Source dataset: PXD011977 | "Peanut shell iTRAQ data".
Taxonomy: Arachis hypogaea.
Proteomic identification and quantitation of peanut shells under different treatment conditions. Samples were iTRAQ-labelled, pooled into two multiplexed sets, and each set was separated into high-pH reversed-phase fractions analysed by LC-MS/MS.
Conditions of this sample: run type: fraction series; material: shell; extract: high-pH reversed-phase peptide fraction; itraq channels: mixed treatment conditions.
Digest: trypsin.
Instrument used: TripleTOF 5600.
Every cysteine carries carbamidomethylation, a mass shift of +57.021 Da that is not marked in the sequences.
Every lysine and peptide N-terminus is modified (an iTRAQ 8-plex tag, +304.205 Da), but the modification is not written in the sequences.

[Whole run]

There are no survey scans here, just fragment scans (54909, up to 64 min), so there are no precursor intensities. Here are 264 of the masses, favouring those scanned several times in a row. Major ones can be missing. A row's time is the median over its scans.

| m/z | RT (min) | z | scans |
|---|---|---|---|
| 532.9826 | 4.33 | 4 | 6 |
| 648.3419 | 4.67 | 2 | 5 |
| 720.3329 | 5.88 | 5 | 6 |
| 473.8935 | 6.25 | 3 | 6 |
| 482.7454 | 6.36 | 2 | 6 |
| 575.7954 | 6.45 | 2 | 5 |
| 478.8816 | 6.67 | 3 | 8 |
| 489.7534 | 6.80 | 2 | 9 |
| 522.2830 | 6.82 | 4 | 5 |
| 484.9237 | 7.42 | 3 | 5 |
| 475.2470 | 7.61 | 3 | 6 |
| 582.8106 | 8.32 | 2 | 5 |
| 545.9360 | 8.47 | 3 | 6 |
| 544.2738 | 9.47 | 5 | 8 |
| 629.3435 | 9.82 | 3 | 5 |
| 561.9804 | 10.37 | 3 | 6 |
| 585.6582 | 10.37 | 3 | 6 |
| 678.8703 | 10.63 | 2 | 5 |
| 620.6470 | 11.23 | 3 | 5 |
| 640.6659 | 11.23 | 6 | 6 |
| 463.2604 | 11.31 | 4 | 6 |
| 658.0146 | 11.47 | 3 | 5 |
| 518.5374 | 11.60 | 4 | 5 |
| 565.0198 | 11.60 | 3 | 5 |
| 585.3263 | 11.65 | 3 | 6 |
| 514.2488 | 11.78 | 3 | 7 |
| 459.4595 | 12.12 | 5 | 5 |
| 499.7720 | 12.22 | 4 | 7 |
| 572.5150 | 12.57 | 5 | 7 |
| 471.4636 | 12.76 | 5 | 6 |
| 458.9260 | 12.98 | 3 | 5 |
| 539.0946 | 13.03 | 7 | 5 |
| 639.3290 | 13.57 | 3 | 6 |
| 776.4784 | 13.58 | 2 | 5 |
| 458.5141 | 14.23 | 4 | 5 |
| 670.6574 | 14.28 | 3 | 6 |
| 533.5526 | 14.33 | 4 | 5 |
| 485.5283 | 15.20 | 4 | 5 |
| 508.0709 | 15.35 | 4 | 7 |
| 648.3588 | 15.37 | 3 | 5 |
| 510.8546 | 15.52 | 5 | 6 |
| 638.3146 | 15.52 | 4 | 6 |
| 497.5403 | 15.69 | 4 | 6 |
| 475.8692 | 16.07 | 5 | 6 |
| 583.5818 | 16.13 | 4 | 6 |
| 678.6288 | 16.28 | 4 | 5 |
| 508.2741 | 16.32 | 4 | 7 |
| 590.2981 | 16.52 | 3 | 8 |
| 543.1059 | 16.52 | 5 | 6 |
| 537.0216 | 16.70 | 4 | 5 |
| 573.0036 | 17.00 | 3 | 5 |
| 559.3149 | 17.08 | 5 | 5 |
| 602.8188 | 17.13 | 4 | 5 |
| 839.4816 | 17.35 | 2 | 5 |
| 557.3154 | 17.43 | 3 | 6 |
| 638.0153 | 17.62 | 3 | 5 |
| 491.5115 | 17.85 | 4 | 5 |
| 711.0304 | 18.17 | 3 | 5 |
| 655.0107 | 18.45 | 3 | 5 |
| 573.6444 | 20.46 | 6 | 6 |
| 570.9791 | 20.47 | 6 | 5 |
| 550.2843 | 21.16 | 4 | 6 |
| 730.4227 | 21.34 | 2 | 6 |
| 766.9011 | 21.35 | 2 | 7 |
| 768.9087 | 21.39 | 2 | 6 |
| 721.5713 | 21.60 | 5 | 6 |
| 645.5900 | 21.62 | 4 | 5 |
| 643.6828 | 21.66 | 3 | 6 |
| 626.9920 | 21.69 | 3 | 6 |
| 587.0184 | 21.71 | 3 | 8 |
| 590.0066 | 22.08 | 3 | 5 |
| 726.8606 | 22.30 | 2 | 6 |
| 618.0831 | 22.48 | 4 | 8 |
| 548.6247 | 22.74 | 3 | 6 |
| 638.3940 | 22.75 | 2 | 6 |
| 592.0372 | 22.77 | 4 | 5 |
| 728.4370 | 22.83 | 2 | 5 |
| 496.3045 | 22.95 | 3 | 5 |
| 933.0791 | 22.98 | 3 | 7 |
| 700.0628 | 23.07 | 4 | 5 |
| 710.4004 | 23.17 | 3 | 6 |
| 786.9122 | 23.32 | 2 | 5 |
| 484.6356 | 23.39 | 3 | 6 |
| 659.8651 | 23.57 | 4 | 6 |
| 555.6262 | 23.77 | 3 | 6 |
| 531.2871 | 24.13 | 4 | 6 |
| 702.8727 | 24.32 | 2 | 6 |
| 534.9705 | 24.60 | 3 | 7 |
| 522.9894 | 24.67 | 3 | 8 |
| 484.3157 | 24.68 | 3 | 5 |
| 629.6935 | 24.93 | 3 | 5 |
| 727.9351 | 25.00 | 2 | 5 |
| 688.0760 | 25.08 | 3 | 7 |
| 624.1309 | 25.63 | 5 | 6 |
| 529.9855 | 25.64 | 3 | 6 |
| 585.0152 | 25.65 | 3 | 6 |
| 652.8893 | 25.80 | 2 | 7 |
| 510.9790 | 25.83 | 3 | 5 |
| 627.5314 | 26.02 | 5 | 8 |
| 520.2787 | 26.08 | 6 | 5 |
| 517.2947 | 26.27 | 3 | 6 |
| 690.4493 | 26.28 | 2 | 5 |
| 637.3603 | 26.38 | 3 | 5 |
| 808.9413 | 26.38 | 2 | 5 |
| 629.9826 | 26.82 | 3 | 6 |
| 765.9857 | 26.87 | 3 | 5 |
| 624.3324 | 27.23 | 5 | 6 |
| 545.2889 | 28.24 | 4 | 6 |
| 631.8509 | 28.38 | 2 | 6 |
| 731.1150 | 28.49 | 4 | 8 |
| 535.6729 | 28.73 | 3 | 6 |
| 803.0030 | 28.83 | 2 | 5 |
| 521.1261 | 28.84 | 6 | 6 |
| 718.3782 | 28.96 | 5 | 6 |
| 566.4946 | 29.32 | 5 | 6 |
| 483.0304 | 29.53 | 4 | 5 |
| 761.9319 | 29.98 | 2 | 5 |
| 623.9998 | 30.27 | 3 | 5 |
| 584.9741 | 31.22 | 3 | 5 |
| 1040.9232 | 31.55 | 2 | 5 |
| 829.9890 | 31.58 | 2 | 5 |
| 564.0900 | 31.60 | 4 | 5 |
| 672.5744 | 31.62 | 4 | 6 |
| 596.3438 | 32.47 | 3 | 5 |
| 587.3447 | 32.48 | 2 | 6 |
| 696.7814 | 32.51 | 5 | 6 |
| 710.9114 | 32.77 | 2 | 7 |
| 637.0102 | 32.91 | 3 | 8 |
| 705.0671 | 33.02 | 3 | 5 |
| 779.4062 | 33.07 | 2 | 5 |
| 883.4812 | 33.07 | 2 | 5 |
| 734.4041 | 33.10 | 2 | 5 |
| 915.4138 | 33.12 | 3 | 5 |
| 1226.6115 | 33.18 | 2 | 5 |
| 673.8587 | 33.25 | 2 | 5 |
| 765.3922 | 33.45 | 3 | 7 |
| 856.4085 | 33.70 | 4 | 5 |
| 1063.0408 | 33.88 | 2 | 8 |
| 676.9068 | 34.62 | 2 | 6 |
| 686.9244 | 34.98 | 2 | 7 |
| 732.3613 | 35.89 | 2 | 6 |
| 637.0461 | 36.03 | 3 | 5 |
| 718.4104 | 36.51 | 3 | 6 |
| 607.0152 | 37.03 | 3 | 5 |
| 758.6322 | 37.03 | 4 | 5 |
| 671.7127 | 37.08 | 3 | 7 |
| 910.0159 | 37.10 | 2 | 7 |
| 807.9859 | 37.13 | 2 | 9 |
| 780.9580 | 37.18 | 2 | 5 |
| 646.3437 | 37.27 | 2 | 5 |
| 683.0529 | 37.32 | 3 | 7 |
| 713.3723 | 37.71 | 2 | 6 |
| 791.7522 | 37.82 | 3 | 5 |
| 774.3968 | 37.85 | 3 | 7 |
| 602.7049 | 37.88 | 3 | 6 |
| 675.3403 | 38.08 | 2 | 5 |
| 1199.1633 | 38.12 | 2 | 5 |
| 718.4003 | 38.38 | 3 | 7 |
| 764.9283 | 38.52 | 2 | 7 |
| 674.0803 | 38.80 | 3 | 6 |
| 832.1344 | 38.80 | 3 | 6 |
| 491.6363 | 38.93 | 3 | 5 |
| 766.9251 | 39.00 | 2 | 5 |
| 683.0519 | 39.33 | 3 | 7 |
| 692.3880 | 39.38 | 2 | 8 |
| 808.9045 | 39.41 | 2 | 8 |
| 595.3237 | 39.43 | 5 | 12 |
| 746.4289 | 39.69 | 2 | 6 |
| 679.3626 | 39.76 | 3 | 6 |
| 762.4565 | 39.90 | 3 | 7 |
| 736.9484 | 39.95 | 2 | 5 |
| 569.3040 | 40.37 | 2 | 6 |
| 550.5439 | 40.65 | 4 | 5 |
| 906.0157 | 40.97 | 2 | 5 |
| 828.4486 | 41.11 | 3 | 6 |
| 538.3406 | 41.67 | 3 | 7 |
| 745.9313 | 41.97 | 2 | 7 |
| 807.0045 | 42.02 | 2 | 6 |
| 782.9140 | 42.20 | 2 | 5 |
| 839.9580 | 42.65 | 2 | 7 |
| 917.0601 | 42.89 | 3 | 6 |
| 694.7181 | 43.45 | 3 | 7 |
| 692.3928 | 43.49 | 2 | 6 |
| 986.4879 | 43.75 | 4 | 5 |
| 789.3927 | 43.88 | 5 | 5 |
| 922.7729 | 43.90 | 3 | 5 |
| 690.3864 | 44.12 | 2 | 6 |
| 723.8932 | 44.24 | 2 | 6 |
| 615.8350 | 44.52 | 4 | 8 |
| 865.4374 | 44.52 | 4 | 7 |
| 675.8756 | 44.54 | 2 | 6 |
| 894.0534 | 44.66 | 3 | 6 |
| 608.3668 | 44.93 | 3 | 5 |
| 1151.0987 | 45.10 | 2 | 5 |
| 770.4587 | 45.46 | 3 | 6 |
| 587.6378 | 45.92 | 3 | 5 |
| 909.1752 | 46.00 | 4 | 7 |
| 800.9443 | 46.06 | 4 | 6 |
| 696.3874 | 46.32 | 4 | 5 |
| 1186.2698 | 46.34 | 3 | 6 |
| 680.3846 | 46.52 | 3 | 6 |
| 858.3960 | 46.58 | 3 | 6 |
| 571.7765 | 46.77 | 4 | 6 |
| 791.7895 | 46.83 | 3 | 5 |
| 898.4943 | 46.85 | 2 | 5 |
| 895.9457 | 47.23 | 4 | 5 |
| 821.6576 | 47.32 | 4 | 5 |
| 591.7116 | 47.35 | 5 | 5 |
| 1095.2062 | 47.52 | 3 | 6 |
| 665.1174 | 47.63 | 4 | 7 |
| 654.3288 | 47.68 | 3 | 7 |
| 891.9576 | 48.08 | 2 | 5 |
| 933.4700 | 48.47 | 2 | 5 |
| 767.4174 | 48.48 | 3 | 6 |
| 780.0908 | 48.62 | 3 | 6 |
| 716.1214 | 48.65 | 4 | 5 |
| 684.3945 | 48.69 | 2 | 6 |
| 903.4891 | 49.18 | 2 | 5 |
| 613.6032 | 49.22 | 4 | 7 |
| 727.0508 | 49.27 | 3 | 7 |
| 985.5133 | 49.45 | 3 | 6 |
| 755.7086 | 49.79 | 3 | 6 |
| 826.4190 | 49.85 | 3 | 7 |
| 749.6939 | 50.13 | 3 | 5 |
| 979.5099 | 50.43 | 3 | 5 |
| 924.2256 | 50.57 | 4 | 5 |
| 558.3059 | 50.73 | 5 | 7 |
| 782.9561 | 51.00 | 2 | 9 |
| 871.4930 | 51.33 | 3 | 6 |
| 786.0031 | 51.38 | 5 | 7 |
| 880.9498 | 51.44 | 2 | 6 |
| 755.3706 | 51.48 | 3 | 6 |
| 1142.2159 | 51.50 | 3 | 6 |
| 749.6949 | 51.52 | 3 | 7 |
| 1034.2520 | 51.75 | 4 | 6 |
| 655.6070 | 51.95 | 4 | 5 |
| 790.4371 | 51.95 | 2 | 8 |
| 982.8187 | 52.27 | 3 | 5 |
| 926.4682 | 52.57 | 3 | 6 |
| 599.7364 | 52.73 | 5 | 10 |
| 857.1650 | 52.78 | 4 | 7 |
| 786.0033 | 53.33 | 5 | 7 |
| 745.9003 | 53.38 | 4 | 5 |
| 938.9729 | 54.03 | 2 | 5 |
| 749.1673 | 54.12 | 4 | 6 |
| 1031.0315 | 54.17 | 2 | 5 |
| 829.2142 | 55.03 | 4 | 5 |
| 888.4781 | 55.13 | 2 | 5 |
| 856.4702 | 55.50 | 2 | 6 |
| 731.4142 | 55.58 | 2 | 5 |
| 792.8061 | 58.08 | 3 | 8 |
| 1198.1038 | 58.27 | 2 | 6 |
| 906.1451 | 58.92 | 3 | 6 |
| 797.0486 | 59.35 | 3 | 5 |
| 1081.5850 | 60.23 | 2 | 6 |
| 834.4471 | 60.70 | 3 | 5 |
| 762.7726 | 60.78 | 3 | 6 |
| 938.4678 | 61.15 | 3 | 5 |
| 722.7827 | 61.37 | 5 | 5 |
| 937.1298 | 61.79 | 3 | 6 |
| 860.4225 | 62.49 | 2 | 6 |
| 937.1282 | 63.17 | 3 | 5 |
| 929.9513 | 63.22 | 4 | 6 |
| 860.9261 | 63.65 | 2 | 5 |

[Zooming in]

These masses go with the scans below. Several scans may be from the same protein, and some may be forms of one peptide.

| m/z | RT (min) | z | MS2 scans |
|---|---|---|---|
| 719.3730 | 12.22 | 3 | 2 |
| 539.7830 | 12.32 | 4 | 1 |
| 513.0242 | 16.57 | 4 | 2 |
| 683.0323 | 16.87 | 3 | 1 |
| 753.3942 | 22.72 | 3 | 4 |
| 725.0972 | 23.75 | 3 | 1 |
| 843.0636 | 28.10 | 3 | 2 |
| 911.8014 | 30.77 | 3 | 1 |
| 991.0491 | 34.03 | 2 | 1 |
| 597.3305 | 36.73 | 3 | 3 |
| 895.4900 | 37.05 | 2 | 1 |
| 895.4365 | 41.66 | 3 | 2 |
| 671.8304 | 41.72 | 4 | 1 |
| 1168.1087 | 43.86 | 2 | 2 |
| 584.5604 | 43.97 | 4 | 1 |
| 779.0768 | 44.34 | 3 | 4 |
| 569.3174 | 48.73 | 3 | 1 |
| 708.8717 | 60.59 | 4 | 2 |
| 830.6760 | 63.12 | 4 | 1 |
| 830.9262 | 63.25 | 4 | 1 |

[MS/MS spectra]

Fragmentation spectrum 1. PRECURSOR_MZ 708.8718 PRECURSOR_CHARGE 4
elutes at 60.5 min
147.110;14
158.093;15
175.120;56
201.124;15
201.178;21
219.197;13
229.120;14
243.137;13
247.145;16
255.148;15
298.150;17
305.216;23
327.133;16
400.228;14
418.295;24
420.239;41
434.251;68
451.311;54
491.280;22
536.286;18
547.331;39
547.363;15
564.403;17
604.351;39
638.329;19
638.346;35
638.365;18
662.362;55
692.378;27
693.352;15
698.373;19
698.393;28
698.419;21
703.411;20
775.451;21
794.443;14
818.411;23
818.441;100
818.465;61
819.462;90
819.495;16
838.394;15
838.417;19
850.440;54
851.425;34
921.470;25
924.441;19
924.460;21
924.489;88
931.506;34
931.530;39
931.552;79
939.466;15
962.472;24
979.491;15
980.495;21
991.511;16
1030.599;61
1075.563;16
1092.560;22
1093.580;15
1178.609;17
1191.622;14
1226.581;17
Top candidate: DAFAETLGSLLALGMNPEAQVQPR
Match confidence: 0.90
Peak identities: 175.120 y1 +R | 400.228 y3 +QP | 698.393 y6 +AQV | 924.489 y8 +PE | 1226.581 y11 +GMN | 420.239 b1 +D | 491.280 b2 +A | 638.346 b3 +F | 838.417 b5 +AE | 939.466 b6 +T | 158.093 y1-NH3 | 255.148 y2-NH3 | 921.470 b6-H2O | 1178.609 b9-H2O

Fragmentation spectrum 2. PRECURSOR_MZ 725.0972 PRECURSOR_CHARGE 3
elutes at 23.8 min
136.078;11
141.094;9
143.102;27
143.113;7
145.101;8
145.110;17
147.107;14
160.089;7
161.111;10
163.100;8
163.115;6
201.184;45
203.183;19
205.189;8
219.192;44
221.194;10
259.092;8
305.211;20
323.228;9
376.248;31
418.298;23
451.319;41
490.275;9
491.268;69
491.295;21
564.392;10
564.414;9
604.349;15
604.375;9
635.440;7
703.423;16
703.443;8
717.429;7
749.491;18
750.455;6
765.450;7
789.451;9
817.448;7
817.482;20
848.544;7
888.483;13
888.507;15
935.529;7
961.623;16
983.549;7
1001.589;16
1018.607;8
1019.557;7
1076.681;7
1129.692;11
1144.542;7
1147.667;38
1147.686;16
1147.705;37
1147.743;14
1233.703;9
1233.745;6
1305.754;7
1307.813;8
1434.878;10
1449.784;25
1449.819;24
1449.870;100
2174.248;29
Top candidate: no confident match

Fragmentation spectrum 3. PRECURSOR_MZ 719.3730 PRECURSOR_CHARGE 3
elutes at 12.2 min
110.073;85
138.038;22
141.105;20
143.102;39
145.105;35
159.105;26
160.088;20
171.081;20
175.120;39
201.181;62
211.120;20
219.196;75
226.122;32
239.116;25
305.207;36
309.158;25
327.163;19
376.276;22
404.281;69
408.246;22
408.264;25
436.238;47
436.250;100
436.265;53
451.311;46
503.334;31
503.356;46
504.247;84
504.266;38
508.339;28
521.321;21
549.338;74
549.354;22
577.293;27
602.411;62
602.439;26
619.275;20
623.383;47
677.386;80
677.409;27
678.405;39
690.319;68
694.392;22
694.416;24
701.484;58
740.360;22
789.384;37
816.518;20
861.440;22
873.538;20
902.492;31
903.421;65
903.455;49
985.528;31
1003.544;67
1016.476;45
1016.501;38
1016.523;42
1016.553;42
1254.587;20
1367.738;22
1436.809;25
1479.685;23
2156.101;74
Top candidate: MIQPQTHLNVADNSGAR
Match confidence: 0.99
Peak identities: 175.120 y1 +R | 504.247 y5 | 619.275 y6 +D | 690.319 y7 +A | 789.384 y8 +V | 903.421 y9 +N | 1016.523 y10 +L | 577.293 y11++ +H | 1254.587 y12 +T | 740.360 y14++ +PQ | 436.250 b1 +M | 549.338 b2 +I | 677.386 b3 +Q | 902.492 b5 +PQ | 1003.544 b6 +T | 1367.738 b9 +HLN | 985.528 b6-H2O | 408.264 a1 | 2156.101 p | 327.163 PQT internal | 110.073 imm(H)

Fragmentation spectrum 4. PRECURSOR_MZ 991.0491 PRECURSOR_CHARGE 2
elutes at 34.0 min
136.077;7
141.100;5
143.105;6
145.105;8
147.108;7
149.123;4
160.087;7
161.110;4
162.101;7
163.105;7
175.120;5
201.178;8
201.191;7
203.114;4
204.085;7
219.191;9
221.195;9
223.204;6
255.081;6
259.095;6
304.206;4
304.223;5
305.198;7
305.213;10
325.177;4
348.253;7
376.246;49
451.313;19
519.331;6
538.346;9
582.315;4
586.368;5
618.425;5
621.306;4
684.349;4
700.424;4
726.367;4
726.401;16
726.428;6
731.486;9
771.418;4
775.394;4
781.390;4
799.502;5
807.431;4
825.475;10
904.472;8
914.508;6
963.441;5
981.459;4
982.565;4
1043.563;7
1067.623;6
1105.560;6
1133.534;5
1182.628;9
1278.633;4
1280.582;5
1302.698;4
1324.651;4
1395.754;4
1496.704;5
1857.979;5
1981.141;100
Top candidate: APINVDELVGMSK
Match confidence: 0.99
Peak identities: 451.313 y1 +K | 538.346 y2 +S | 726.401 y4 +GM | 825.475 y5 +V | 1067.623 y7 +EL | 1182.628 y8 +D | 1395.754 y10 +NV | 376.246 b1 +A | 700.424 b4 +PIN | 799.502 b5 +V | 914.508 b6 +D | 1043.563 b7 +E | 348.253 a1 | 982.565 p-NH3++ | 305.213 tag ion

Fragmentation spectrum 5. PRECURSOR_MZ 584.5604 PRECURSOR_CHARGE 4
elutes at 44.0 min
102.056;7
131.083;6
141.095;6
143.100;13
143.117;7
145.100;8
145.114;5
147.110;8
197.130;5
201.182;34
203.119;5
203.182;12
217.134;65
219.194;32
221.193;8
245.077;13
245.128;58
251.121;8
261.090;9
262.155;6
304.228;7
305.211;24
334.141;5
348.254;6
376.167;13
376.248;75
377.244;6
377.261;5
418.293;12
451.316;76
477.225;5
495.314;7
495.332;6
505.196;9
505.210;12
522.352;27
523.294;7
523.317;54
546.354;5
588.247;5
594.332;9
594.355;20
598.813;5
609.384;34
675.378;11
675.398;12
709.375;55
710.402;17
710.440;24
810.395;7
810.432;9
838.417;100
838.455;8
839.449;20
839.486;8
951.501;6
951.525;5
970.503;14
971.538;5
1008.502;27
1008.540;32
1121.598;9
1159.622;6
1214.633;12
Top candidate: AFADEIGIPFMETSAK
Match confidence: 0.99
Peak identities: 451.316 y1 +K | 522.352 y2 +A | 609.384 y3 +S | 710.440 y4 +T | 839.486 y5 +E | 970.503 y6 +M | 1214.633 y8 +PF | 376.248 b1 +A | 523.317 b2 +F | 594.355 b3 +A | 709.375 b4 +D | 838.417 b5 +E | 951.501 b6 +I | 1008.540 b7 +G | 1121.598 b8 +I | 598.813 y8-H2O++ | 348.254 a1 | 495.332 a2 | 217.134 PF-CO internal | 245.077 DE internal | 245.128 PF internal | 261.090 ME internal | 334.141 FAD internal | 376.167 PFM internal | 505.210 PFME internal | 305.211 tag ion

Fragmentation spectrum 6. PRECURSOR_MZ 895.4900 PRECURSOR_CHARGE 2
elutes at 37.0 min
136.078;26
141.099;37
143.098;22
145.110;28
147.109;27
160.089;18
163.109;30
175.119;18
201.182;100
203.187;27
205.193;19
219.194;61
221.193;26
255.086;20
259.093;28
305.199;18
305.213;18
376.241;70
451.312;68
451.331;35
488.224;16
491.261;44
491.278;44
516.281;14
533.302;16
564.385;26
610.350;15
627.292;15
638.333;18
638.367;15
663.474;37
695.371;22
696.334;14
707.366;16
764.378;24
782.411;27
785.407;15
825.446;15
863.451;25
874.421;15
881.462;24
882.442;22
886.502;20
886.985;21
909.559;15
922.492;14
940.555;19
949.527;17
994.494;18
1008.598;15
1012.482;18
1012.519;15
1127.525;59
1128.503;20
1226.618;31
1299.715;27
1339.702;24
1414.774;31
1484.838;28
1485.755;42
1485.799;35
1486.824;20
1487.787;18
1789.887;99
Top candidate: ADFGSVMDVLK
Match confidence: 0.99
Peak identities: 451.312 y1 +K | 663.474 y3 +VL | 1008.598 y6 +VMD | 1299.715 y9 +FGS | 1414.774 y10 +D | 491.278 b2 +AD | 638.333 b3 +F | 695.371 b4 +G | 782.411 b5 +S | 881.462 b6 +V | 1012.519 b7 +M | 1127.525 b8 +D | 1226.618 b9 +V | 1339.702 b10 +L | 764.378 b5-H2O | 863.451 b6-H2O | 994.494 b7-H2O | 610.350 a3 | 886.502 p-H2O++ | 886.985 p-NH3++ | 305.213 tag ion

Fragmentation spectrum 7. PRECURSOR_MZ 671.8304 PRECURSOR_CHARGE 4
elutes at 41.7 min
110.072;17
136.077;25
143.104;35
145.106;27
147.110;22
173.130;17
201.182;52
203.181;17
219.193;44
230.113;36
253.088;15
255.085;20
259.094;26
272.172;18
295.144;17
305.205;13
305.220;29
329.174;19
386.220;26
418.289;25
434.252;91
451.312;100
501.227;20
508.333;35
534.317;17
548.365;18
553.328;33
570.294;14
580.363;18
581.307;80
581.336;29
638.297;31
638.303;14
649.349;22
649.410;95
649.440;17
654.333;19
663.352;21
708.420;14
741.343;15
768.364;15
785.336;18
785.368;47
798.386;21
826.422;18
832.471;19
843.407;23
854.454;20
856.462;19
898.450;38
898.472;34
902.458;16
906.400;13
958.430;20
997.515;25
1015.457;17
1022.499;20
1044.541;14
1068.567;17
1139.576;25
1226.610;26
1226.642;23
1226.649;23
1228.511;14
Top candidate: EFFDDGSGSIVSAAVIFHDNPR
Match confidence: 0.99
Peak identities: 272.172 y2 +PR | 386.220 y3 +N | 638.303 y5 +HD | 785.368 y6 +F | 898.450 y7 +I | 997.515 y8 +V | 1068.567 y9 +A | 1139.576 y10 +A | 570.294 y10++ | 1226.642 y11 +S | 663.352 y12++ +V | 434.252 b1 +E | 843.407 b4 +FFD | 958.430 b5 +D | 1015.457 b6 +G | 826.422 y16-H2O++ | 553.328 a2 | 230.113 SAA internal | 110.072 imm(H)

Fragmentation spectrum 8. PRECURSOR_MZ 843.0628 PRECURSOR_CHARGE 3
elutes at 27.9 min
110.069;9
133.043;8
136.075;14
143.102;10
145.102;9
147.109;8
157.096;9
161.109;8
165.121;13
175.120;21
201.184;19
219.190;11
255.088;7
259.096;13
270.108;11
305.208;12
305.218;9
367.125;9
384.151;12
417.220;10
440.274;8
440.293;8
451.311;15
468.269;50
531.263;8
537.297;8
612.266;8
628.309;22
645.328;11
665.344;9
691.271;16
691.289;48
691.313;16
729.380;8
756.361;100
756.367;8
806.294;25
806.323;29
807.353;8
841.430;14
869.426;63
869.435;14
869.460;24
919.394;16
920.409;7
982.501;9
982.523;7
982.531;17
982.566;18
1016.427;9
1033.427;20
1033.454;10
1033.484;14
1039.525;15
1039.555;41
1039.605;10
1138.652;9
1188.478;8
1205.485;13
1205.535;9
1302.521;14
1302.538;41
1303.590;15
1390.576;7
Top candidate: YCQLLGVSPGDNLDCNNQR
Match confidence: 0.99
Peak identities: 175.120 y1 +R | 417.220 y3 +NQ | 531.263 y4 +N | 691.289 y5 +C | 806.323 y6 +D | 919.394 y7 +L | 1033.454 y8 +N | 1205.485 y10 +GD | 1302.538 y11 +P | 468.269 b1 +Y | 628.309 b2 +C | 756.367 b3 +Q | 869.460 b4 +L | 982.531 b5 +L | 1039.555 b6 +G | 1016.427 y8-NH3 | 1188.478 y10-NH3 | 440.274 a1 | 270.108 PGD internal | 384.151 PGDN internal | 612.266 PGDNLD internal | 133.043 imm(C(cam)) | 136.075 imm(Y)

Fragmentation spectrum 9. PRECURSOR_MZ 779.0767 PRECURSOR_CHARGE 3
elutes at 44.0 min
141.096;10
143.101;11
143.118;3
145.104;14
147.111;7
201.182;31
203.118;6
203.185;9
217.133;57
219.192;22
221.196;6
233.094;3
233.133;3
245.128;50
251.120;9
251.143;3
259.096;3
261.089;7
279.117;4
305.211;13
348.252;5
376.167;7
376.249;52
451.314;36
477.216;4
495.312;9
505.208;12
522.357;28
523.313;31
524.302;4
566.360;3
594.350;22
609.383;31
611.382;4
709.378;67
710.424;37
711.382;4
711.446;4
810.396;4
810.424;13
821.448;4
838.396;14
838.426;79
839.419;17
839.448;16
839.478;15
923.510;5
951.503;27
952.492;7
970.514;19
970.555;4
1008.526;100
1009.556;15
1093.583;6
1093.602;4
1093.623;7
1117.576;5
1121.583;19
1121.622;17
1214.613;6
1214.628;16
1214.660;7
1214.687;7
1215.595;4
The same neutral mass as scan 5, at another charge and at about the same time. Recurring here: scan 5's b8, y1, y2, y3, y4, y5, y6 and y8.
Top candidate: AFADEIGIPFMETSAK
Match confidence: 0.99
Peak identities: 451.314 y1 +K | 522.357 y2 +A | 609.383 y3 +S | 710.424 y4 +T | 839.478 y5 +E | 970.514 y6 +M | 1117.576 y7 +F | 1214.628 y8 +P | 376.249 b1 +A | 523.313 b2 +F | 594.350 b3 +A | 709.378 b4 +D | 838.426 b5 +E | 951.503 b6 +I | 1008.526 b7 +G | 1121.622 b8 +I | 821.448 y5-H2O | 952.492 y6-H2O | 348.252 a1 | 495.312 a2 | 566.360 a3 | 810.424 a5 | 923.510 a6 | 217.133 PF-CO internal | 233.094 ME-CO internal | 245.128 PF internal | 251.120 FM-CO internal | 261.089 ME internal | 279.117 FM internal | 376.167 PFM internal | 505.208 PFME internal | 305.211 tag ion

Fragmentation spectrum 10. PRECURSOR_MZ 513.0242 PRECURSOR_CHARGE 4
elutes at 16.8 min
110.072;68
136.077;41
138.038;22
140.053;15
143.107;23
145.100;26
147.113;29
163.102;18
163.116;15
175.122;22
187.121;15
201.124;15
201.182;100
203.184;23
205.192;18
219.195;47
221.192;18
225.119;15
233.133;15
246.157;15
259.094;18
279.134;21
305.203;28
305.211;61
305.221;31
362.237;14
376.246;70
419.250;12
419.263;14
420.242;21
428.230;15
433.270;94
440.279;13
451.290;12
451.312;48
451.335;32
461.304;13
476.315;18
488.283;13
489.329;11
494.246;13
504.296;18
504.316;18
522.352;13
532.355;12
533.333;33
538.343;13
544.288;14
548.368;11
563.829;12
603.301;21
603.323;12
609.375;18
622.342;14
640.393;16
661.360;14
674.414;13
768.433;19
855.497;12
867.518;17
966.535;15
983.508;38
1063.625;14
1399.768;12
Top candidate: AGASGFTFHVETSK at M+2
Match confidence: 0.99
Peak identities: 451.312 y1 +K | 538.343 y2 +S | 768.433 y4 +ET | 867.518 y5 +V | 1399.768 y9 | 376.246 b1 +A | 433.270 b2 +G | 504.316 b3 +A | 476.315 a3 | 110.072 imm(H) | 305.211 tag ion

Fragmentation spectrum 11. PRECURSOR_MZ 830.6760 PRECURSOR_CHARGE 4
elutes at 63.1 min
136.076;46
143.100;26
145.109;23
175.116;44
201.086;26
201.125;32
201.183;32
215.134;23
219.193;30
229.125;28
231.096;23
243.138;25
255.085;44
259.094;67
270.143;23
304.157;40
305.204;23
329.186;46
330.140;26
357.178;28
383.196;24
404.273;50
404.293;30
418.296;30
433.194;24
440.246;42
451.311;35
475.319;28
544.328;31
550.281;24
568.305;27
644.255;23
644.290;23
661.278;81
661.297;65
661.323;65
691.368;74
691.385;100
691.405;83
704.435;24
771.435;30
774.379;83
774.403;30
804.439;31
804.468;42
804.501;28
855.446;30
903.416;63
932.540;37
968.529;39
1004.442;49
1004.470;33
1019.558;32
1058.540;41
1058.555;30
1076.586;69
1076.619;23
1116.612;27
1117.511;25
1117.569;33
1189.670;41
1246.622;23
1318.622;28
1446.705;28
Top candidate: VASELQSGIVTVSAQVEAELTELPMEER
Match confidence: 0.99
Peak identities: 175.116 y1 +R | 304.157 y2 +E | 661.297 y5 +PME | 774.379 y6 +L | 903.416 y7 +E | 1004.470 y8 +T | 1117.569 y9 +L | 1246.622 y10 +E | 1446.705 y12 +EA | 404.273 b1 +V | 475.319 b2 +A | 691.385 b4 +SE | 804.468 b5 +L | 932.540 b6 +Q | 1019.558 b7 +S | 1076.586 b8 +G | 1189.670 b9 +I | 550.281 y9-H2O++ | 357.178 QVE internal

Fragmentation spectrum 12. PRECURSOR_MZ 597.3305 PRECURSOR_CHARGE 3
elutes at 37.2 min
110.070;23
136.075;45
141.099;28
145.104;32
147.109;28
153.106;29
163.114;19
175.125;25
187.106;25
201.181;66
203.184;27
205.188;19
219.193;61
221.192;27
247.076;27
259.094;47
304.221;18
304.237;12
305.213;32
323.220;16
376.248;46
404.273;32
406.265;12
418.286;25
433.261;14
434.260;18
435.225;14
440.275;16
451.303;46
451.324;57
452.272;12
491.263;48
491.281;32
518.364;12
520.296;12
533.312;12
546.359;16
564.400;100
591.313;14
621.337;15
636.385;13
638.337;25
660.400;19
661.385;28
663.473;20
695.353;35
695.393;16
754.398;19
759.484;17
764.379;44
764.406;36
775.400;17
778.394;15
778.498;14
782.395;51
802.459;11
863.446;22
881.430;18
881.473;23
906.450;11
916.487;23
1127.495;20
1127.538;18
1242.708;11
Same neutral mass as scan 6, at another charge and at about the same time. Recurring here: scan 6's b2, b3, b5, b6, b8 and y3.
Top candidate: ADFGSVMDVLK
Match confidence: 0.99
Peak identities: 451.324 y1 +K | 564.400 y2 +L | 663.473 y3 +V | 778.498 y4 +D | 376.248 b1 +A | 491.281 b2 +D | 638.337 b3 +F | 695.353 b4 +G | 782.395 b5 +S | 881.473 b6 +V | 1127.538 b8 +MD | 764.379 b5-H2O | 863.446 b6-H2O | 305.213 tag ion

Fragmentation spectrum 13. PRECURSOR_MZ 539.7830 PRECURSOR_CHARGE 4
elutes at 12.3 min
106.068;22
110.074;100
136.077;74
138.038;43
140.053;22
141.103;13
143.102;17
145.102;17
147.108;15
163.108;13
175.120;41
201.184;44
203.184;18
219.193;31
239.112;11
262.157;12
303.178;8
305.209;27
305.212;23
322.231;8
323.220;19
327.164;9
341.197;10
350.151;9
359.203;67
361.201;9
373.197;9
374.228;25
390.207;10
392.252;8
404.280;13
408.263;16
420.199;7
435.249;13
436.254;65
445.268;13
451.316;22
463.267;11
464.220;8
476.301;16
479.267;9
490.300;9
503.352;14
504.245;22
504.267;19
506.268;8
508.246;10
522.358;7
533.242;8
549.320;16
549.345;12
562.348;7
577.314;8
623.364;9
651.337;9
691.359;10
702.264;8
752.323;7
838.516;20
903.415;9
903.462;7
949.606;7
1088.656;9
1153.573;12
The same neutral mass as scan 3, at another charge and at about the same time. The peaks in common include that scan's b1, b2, y1, y5 and y9.
Top candidate: MIQPQTHLNVADNSGAR
Match confidence: 0.99
Peak identities: 175.120 y1 +R | 303.178 y3 +GA | 390.207 y4 +S | 504.245 y5 +N | 903.415 y9 | 1153.573 y11 +HL | 436.254 b1 +M | 549.345 b2 +I | 408.263 a1 | 577.314 PQTHL internal | 110.074 imm(H) | 305.212 tag ion

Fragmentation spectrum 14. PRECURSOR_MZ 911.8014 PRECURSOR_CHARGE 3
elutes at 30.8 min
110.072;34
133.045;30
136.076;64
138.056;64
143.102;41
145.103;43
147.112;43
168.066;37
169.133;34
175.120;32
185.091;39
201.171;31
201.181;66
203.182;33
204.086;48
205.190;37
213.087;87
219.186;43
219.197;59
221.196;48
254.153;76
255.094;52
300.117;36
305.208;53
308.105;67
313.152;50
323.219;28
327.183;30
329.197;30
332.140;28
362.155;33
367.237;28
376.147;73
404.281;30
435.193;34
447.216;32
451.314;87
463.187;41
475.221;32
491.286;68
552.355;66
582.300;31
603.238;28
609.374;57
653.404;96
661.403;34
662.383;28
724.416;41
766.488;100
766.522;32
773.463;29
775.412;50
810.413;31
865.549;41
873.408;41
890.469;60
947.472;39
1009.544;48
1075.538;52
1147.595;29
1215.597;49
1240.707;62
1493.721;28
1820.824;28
Top candidate: WGLNN(deam)GQACVSPDYVITTK at M+1
Match confidence: 0.90
Peak identities: 451.314 y1 +K | 552.355 y2 +T | 653.404 y3 +T | 766.488 y4 +I | 865.549 y5 +V | 1240.707 y8 +PDY | 491.286 b1 +W | 661.403 b3 +GL | 890.469 b5 +NN(deam) | 947.472 b6 +G | 1075.538 b7 +Q | 300.117 SPD internal | 376.147 PDY internal | 136.076 imm(Y) | 305.208 tag ion

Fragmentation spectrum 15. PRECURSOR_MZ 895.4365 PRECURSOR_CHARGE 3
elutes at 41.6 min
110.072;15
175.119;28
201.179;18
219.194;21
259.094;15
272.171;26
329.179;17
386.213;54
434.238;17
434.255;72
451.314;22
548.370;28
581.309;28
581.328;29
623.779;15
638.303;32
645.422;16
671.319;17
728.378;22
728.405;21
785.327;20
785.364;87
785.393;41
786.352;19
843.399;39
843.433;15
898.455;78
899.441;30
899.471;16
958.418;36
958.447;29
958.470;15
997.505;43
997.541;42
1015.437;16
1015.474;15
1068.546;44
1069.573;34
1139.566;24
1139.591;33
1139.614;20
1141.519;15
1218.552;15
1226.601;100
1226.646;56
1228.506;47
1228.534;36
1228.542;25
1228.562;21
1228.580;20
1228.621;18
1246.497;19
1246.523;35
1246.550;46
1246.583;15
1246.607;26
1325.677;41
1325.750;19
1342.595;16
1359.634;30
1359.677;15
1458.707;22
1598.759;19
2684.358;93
The same neutral mass as scan 7, at another charge and at about the same time. Shared peaks include scan 7's y3, y5, y6, y7, y8, y9, y10 and y11.
Top candidate: EFFDDGSGSIVSAAVIFHDNPR
Match confidence: 0.99
Peak identities: 175.119 y1 +R | 272.171 y2 +P | 386.213 y3 +N | 638.303 y5 +HD | 785.364 y6 +F | 898.455 y7 +I | 997.505 y8 +V | 1068.546 y9 +A | 1139.591 y10 +A | 1226.646 y11 +S | 1325.677 y12 +V | 434.255 b1 +E | 581.328 b2 +F | 728.405 b3 +F | 843.433 b4 +D | 958.447 b5 +D | 1015.474 b6 +G | 1246.550 b9 +SGS | 1359.634 b10 +I | 1458.707 b11 +V | 1141.519 b8-H2O | 1228.542 b9-H2O | 1598.759 b13-H2O | 1246.607 b21-H2O++ | 1218.552 a9 | 329.179 VSAA internal | 110.072 imm(H)

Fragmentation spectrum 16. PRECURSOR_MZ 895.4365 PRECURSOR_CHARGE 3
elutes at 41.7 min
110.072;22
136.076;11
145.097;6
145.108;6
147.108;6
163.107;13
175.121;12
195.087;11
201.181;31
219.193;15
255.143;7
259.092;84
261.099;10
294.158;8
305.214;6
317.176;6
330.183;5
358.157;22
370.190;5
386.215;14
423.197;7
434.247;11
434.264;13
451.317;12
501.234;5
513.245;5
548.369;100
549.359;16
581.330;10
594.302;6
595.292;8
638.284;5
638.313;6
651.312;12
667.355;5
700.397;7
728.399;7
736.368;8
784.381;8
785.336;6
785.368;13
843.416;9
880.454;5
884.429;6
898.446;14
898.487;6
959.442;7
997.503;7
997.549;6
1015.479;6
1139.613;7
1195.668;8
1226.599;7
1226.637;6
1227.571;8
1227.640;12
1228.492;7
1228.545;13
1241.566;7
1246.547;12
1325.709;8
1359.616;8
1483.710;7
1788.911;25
The same precursor as scan 15 and at about the same time. Shared peaks include scan 15's y1, y3, y5, y6, y7, y8, y10 and y11.
Top candidate: EFFDDGSGSIVSAAVIFHDNPR
Match confidence: 0.99
Peak identities: 175.121 y1 +R | 386.215 y3 +NP | 501.234 y4 +D | 638.313 y5 +H | 785.368 y6 +F | 898.446 y7 +I | 997.503 y8 +V | 1139.613 y10 +AA | 1226.637 y11 +S | 1325.709 y12 +V | 434.247 b1 +E | 581.330 b2 +F | 728.399 b3 +F | 843.416 b4 +D | 1015.479 b6 +DG | 1246.547 b9 +SGS | 1359.616 b10 +I | 255.143 y2-NH3 | 880.454 y7-H2O | 1228.545 b9-H2O | 700.397 a3 | 513.245 IFHD internal | 110.072 imm(H) | 305.214 tag ion

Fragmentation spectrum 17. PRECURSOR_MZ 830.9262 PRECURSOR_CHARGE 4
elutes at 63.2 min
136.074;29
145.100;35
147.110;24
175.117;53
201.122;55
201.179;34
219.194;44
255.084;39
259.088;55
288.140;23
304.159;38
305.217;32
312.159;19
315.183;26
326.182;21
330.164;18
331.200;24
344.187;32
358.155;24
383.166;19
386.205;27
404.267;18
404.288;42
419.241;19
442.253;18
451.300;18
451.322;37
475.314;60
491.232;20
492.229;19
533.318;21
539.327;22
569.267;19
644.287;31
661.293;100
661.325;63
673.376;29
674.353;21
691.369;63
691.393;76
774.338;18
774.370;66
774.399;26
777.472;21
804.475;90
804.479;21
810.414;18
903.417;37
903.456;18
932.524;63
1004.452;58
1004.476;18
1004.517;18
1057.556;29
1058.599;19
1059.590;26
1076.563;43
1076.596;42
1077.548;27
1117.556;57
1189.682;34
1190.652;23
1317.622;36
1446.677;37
Top candidate: VASELQSGIVTVSAQVEAELTELPMEER at M+1
Match confidence: 0.95
Peak identities: 175.117 y1 +R | 304.159 y2 +E | 661.293 y5 +PME | 774.370 y6 +L | 903.417 y7 +E | 1004.476 y8 +T | 1117.556 y9 +L | 1317.622 y11 +AE | 1446.677 y12 +E | 404.288 b1 +V | 475.314 b2 +A | 691.393 b4 +SE | 804.475 b5 +L | 932.524 b6 +Q | 1076.596 b8 +SG | 1189.682 b9 +I | 673.376 b4-H2O | 1058.599 b8-H2O | 201.122 VT internal | 330.164 SEL internal

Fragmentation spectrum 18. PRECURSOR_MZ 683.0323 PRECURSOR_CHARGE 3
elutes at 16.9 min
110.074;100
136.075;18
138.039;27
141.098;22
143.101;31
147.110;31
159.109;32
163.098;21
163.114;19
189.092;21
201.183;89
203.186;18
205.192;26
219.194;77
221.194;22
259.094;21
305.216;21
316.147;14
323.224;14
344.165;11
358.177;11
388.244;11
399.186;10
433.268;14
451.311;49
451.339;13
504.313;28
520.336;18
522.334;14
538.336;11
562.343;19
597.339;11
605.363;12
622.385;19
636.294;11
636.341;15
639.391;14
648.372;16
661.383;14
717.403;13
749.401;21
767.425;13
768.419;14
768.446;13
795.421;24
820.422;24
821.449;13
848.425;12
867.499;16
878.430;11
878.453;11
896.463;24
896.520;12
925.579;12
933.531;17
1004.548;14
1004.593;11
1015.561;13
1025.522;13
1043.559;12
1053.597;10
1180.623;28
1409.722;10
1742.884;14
Top candidate: AGASGFTFHVETSK
Match confidence: 0.99
Peak identities: 451.311 y1 +K | 538.336 y2 +S | 639.391 y3 +T | 768.446 y4 +E | 867.499 y5 +V | 1004.548 y6 +H | 433.268 b2 +AG | 504.313 b3 +A | 648.372 b5 +SG | 795.421 b6 +F | 896.463 b7 +T | 1043.559 b8 +F | 1180.623 b9 +H | 520.336 y2-H2O | 878.453 b7-H2O | 1025.522 b8-H2O | 767.425 a6 | 110.074 imm(H)

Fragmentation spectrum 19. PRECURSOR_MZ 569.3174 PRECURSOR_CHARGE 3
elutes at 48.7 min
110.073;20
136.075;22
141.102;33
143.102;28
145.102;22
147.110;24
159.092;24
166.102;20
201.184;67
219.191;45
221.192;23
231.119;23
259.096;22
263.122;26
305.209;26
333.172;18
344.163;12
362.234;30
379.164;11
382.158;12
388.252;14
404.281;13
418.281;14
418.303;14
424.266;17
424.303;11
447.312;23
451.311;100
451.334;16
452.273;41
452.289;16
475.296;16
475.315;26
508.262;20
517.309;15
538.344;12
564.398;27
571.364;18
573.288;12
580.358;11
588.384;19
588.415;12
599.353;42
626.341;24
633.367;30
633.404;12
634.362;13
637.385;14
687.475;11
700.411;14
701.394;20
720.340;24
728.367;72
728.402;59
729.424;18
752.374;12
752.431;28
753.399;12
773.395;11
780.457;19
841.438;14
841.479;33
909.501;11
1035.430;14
Top candidate: FFELLDGEK
Match confidence: 0.90
Peak identities: 451.311 y1 +K | 580.358 y2 +E | 637.385 y3 +G | 452.273 b1 +F | 599.353 b2 +F | 728.402 b3 +E | 841.479 b4 +L | 571.364 a2

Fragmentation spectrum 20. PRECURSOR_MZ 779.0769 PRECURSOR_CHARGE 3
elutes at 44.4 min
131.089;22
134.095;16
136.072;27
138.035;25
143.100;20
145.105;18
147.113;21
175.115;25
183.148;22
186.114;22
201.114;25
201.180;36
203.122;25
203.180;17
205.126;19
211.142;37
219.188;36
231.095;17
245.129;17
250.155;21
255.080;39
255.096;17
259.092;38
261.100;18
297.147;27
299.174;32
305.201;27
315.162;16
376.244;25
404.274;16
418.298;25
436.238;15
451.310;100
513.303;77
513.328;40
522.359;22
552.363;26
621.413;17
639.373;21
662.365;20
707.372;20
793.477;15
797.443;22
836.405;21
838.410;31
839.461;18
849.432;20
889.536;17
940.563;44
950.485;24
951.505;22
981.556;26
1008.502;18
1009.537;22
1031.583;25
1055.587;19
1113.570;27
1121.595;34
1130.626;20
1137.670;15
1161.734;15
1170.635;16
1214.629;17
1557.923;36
The same precursor as scan 9 and at about the same time. Shared peaks include scan 9's b1, b5, b6, y1, y2, y5 and y8.
Top candidate: AFADEIGIPFMETSAK
Match confidence: 0.90
Peak identities: 451.310 y1 +K | 522.359 y2 +A | 305.201 y3++ +S | 839.461 y5 +ET | 1214.629 y8 +PFM | 376.244 b1 +A | 838.410 b5 | 951.505 b6 +I | 1008.502 b7 +G | 1121.595 b8 +I

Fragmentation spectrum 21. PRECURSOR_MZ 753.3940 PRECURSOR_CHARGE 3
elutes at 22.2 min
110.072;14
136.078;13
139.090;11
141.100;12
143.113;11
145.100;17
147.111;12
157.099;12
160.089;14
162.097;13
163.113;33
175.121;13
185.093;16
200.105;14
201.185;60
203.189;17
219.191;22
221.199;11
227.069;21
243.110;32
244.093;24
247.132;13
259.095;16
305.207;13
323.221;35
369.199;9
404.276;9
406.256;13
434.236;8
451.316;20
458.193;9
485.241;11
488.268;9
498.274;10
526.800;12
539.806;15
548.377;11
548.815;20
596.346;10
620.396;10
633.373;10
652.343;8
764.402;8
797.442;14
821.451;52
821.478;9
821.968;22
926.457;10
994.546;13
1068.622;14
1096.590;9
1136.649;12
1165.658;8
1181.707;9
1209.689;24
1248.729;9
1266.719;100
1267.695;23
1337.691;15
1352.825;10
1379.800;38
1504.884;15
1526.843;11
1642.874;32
Top candidate: M(ox)NTESSRSHALLTVHVR
Match confidence: 0.25
Also possible: SINGENDLNGVDCLK at M+2 [0.15]
More than one sequence is compatible with the scan.
Peak identities (top candidate): 175.121 y1 +R | 110.072 imm(H)

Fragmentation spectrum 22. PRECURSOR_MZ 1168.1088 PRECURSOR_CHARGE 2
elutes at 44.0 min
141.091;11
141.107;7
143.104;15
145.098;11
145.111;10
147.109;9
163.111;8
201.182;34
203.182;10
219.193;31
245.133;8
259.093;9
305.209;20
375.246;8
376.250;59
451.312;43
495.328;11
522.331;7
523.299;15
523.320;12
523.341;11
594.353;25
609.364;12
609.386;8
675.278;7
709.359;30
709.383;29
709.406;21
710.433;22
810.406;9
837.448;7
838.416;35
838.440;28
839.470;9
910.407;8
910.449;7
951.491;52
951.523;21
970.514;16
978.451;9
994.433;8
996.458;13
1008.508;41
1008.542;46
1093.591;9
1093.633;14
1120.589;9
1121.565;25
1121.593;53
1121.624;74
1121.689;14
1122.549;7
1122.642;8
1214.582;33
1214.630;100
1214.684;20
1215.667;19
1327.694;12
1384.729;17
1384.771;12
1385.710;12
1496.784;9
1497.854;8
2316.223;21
Same neutral mass as scan 9, in a different charge state and at about the same time. Shared peaks include that scan's b7, b8, y1, y3, y4, y5, y6 and y8.
Top candidate: AFADEIGIPFMETSAK
Match confidence: 0.99
Peak identities: 451.312 y1 +K | 609.386 y3 +SA | 710.433 y4 +T | 839.470 y5 +E | 970.514 y6 +M | 1214.630 y8 +PF | 1384.729 y10 +GI | 1497.854 y11 +I | 376.250 b1 +A | 523.320 b2 +F | 594.353 b3 +A | 709.383 b4 +D | 838.416 b5 +E | 951.523 b6 +I | 1008.542 b7 +G | 1121.624 b8 +I | 1496.784 b11 +PFM | 495.328 a2 | 305.209 tag ion

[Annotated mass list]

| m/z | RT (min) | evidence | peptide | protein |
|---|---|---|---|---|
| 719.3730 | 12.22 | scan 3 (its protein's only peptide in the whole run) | MIQPQTHLNVADNSGAR | rpl14 (rests on one peptide) |
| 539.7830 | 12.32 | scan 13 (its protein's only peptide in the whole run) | MIQPQTHLNVADNSGAR | rpl14 (rests on one peptide) |
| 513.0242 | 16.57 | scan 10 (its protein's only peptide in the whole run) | AGASGFTFHVETSK at M+2 | Ribulose-phosphate 3-epimerase (A0A445B3J5) (rests on one peptide) |
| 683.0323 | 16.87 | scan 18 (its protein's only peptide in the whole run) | AGASGFTFHVETSK | Ribulose-phosphate 3-epimerase (A0A445B3J5) (rests on one peptide) |
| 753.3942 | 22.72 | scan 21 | M(ox)NTESSRSHALLTVHVR (only a guess) | - |
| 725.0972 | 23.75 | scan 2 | unknown | - |
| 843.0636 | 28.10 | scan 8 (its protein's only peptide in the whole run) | YCQLLGVSPGDNLDCNNQR | chitinase (A0A445EUL2) (rests on one peptide) |
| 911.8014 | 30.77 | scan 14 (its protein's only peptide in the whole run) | WGLNN(deam)GQACVSPDYVITTK at M+1 | Aldehyde dehydrogenase (A0A445C9X6) (rests on one peptide) |
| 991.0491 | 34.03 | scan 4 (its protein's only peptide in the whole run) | APINVDELVGMSK | Uncharacterized protein (A0A445ERR5) (rests on one peptide) |
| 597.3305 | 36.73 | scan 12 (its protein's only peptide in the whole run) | ADFGSVMDVLK | threonine synthase (A0A444Y8N8) (rests on one peptide) |
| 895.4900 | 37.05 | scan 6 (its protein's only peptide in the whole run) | ADFGSVMDVLK | threonine synthase (A0A444Y8N8) (rests on one peptide) |
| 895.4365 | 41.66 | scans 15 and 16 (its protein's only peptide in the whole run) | EFFDDGSGSIVSAAVIFHDNPR | RRM domain-containing protein (A0A445BTI0) (rests on one peptide) |
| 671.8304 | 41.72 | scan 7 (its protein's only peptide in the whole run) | EFFDDGSGSIVSAAVIFHDNPR | RRM domain-containing protein (A0A445BTI0) (rests on one peptide) |
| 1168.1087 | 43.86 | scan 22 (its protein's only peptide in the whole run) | AFADEIGIPFMETSAK | Ras-related protein (A0A445BNK4) (rests on one peptide) |
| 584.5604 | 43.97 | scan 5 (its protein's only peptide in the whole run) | AFADEIGIPFMETSAK | Ras-related protein (A0A445BNK4) (rests on one peptide) |
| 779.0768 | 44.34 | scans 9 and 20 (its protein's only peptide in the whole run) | AFADEIGIPFMETSAK | Ras-related protein (A0A445BNK4) (rests on one peptide) |
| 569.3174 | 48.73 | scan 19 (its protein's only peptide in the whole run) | FFELLDGEK | CTLH domain-containing protein (A0A445C3X7) (rests on one peptide) |
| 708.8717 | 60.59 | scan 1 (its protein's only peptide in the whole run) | DAFAETLGSLLALGMNPEAQVQPR | HEAT repeat-containing protein 5B (A0A445D9W0) (rests on one peptide) |
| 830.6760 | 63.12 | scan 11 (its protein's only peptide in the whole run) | VASELQSGIVTVSAQVEAELTELPMEER | Obg-like ATPase 1 (A0A445A0D4) (rests on one peptide) |
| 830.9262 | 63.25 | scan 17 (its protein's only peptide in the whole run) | VASELQSGIVTVSAQVEAELTELPMEER at M+1 | Obg-like ATPase 1 (A0A445A0D4) (rests on one peptide) |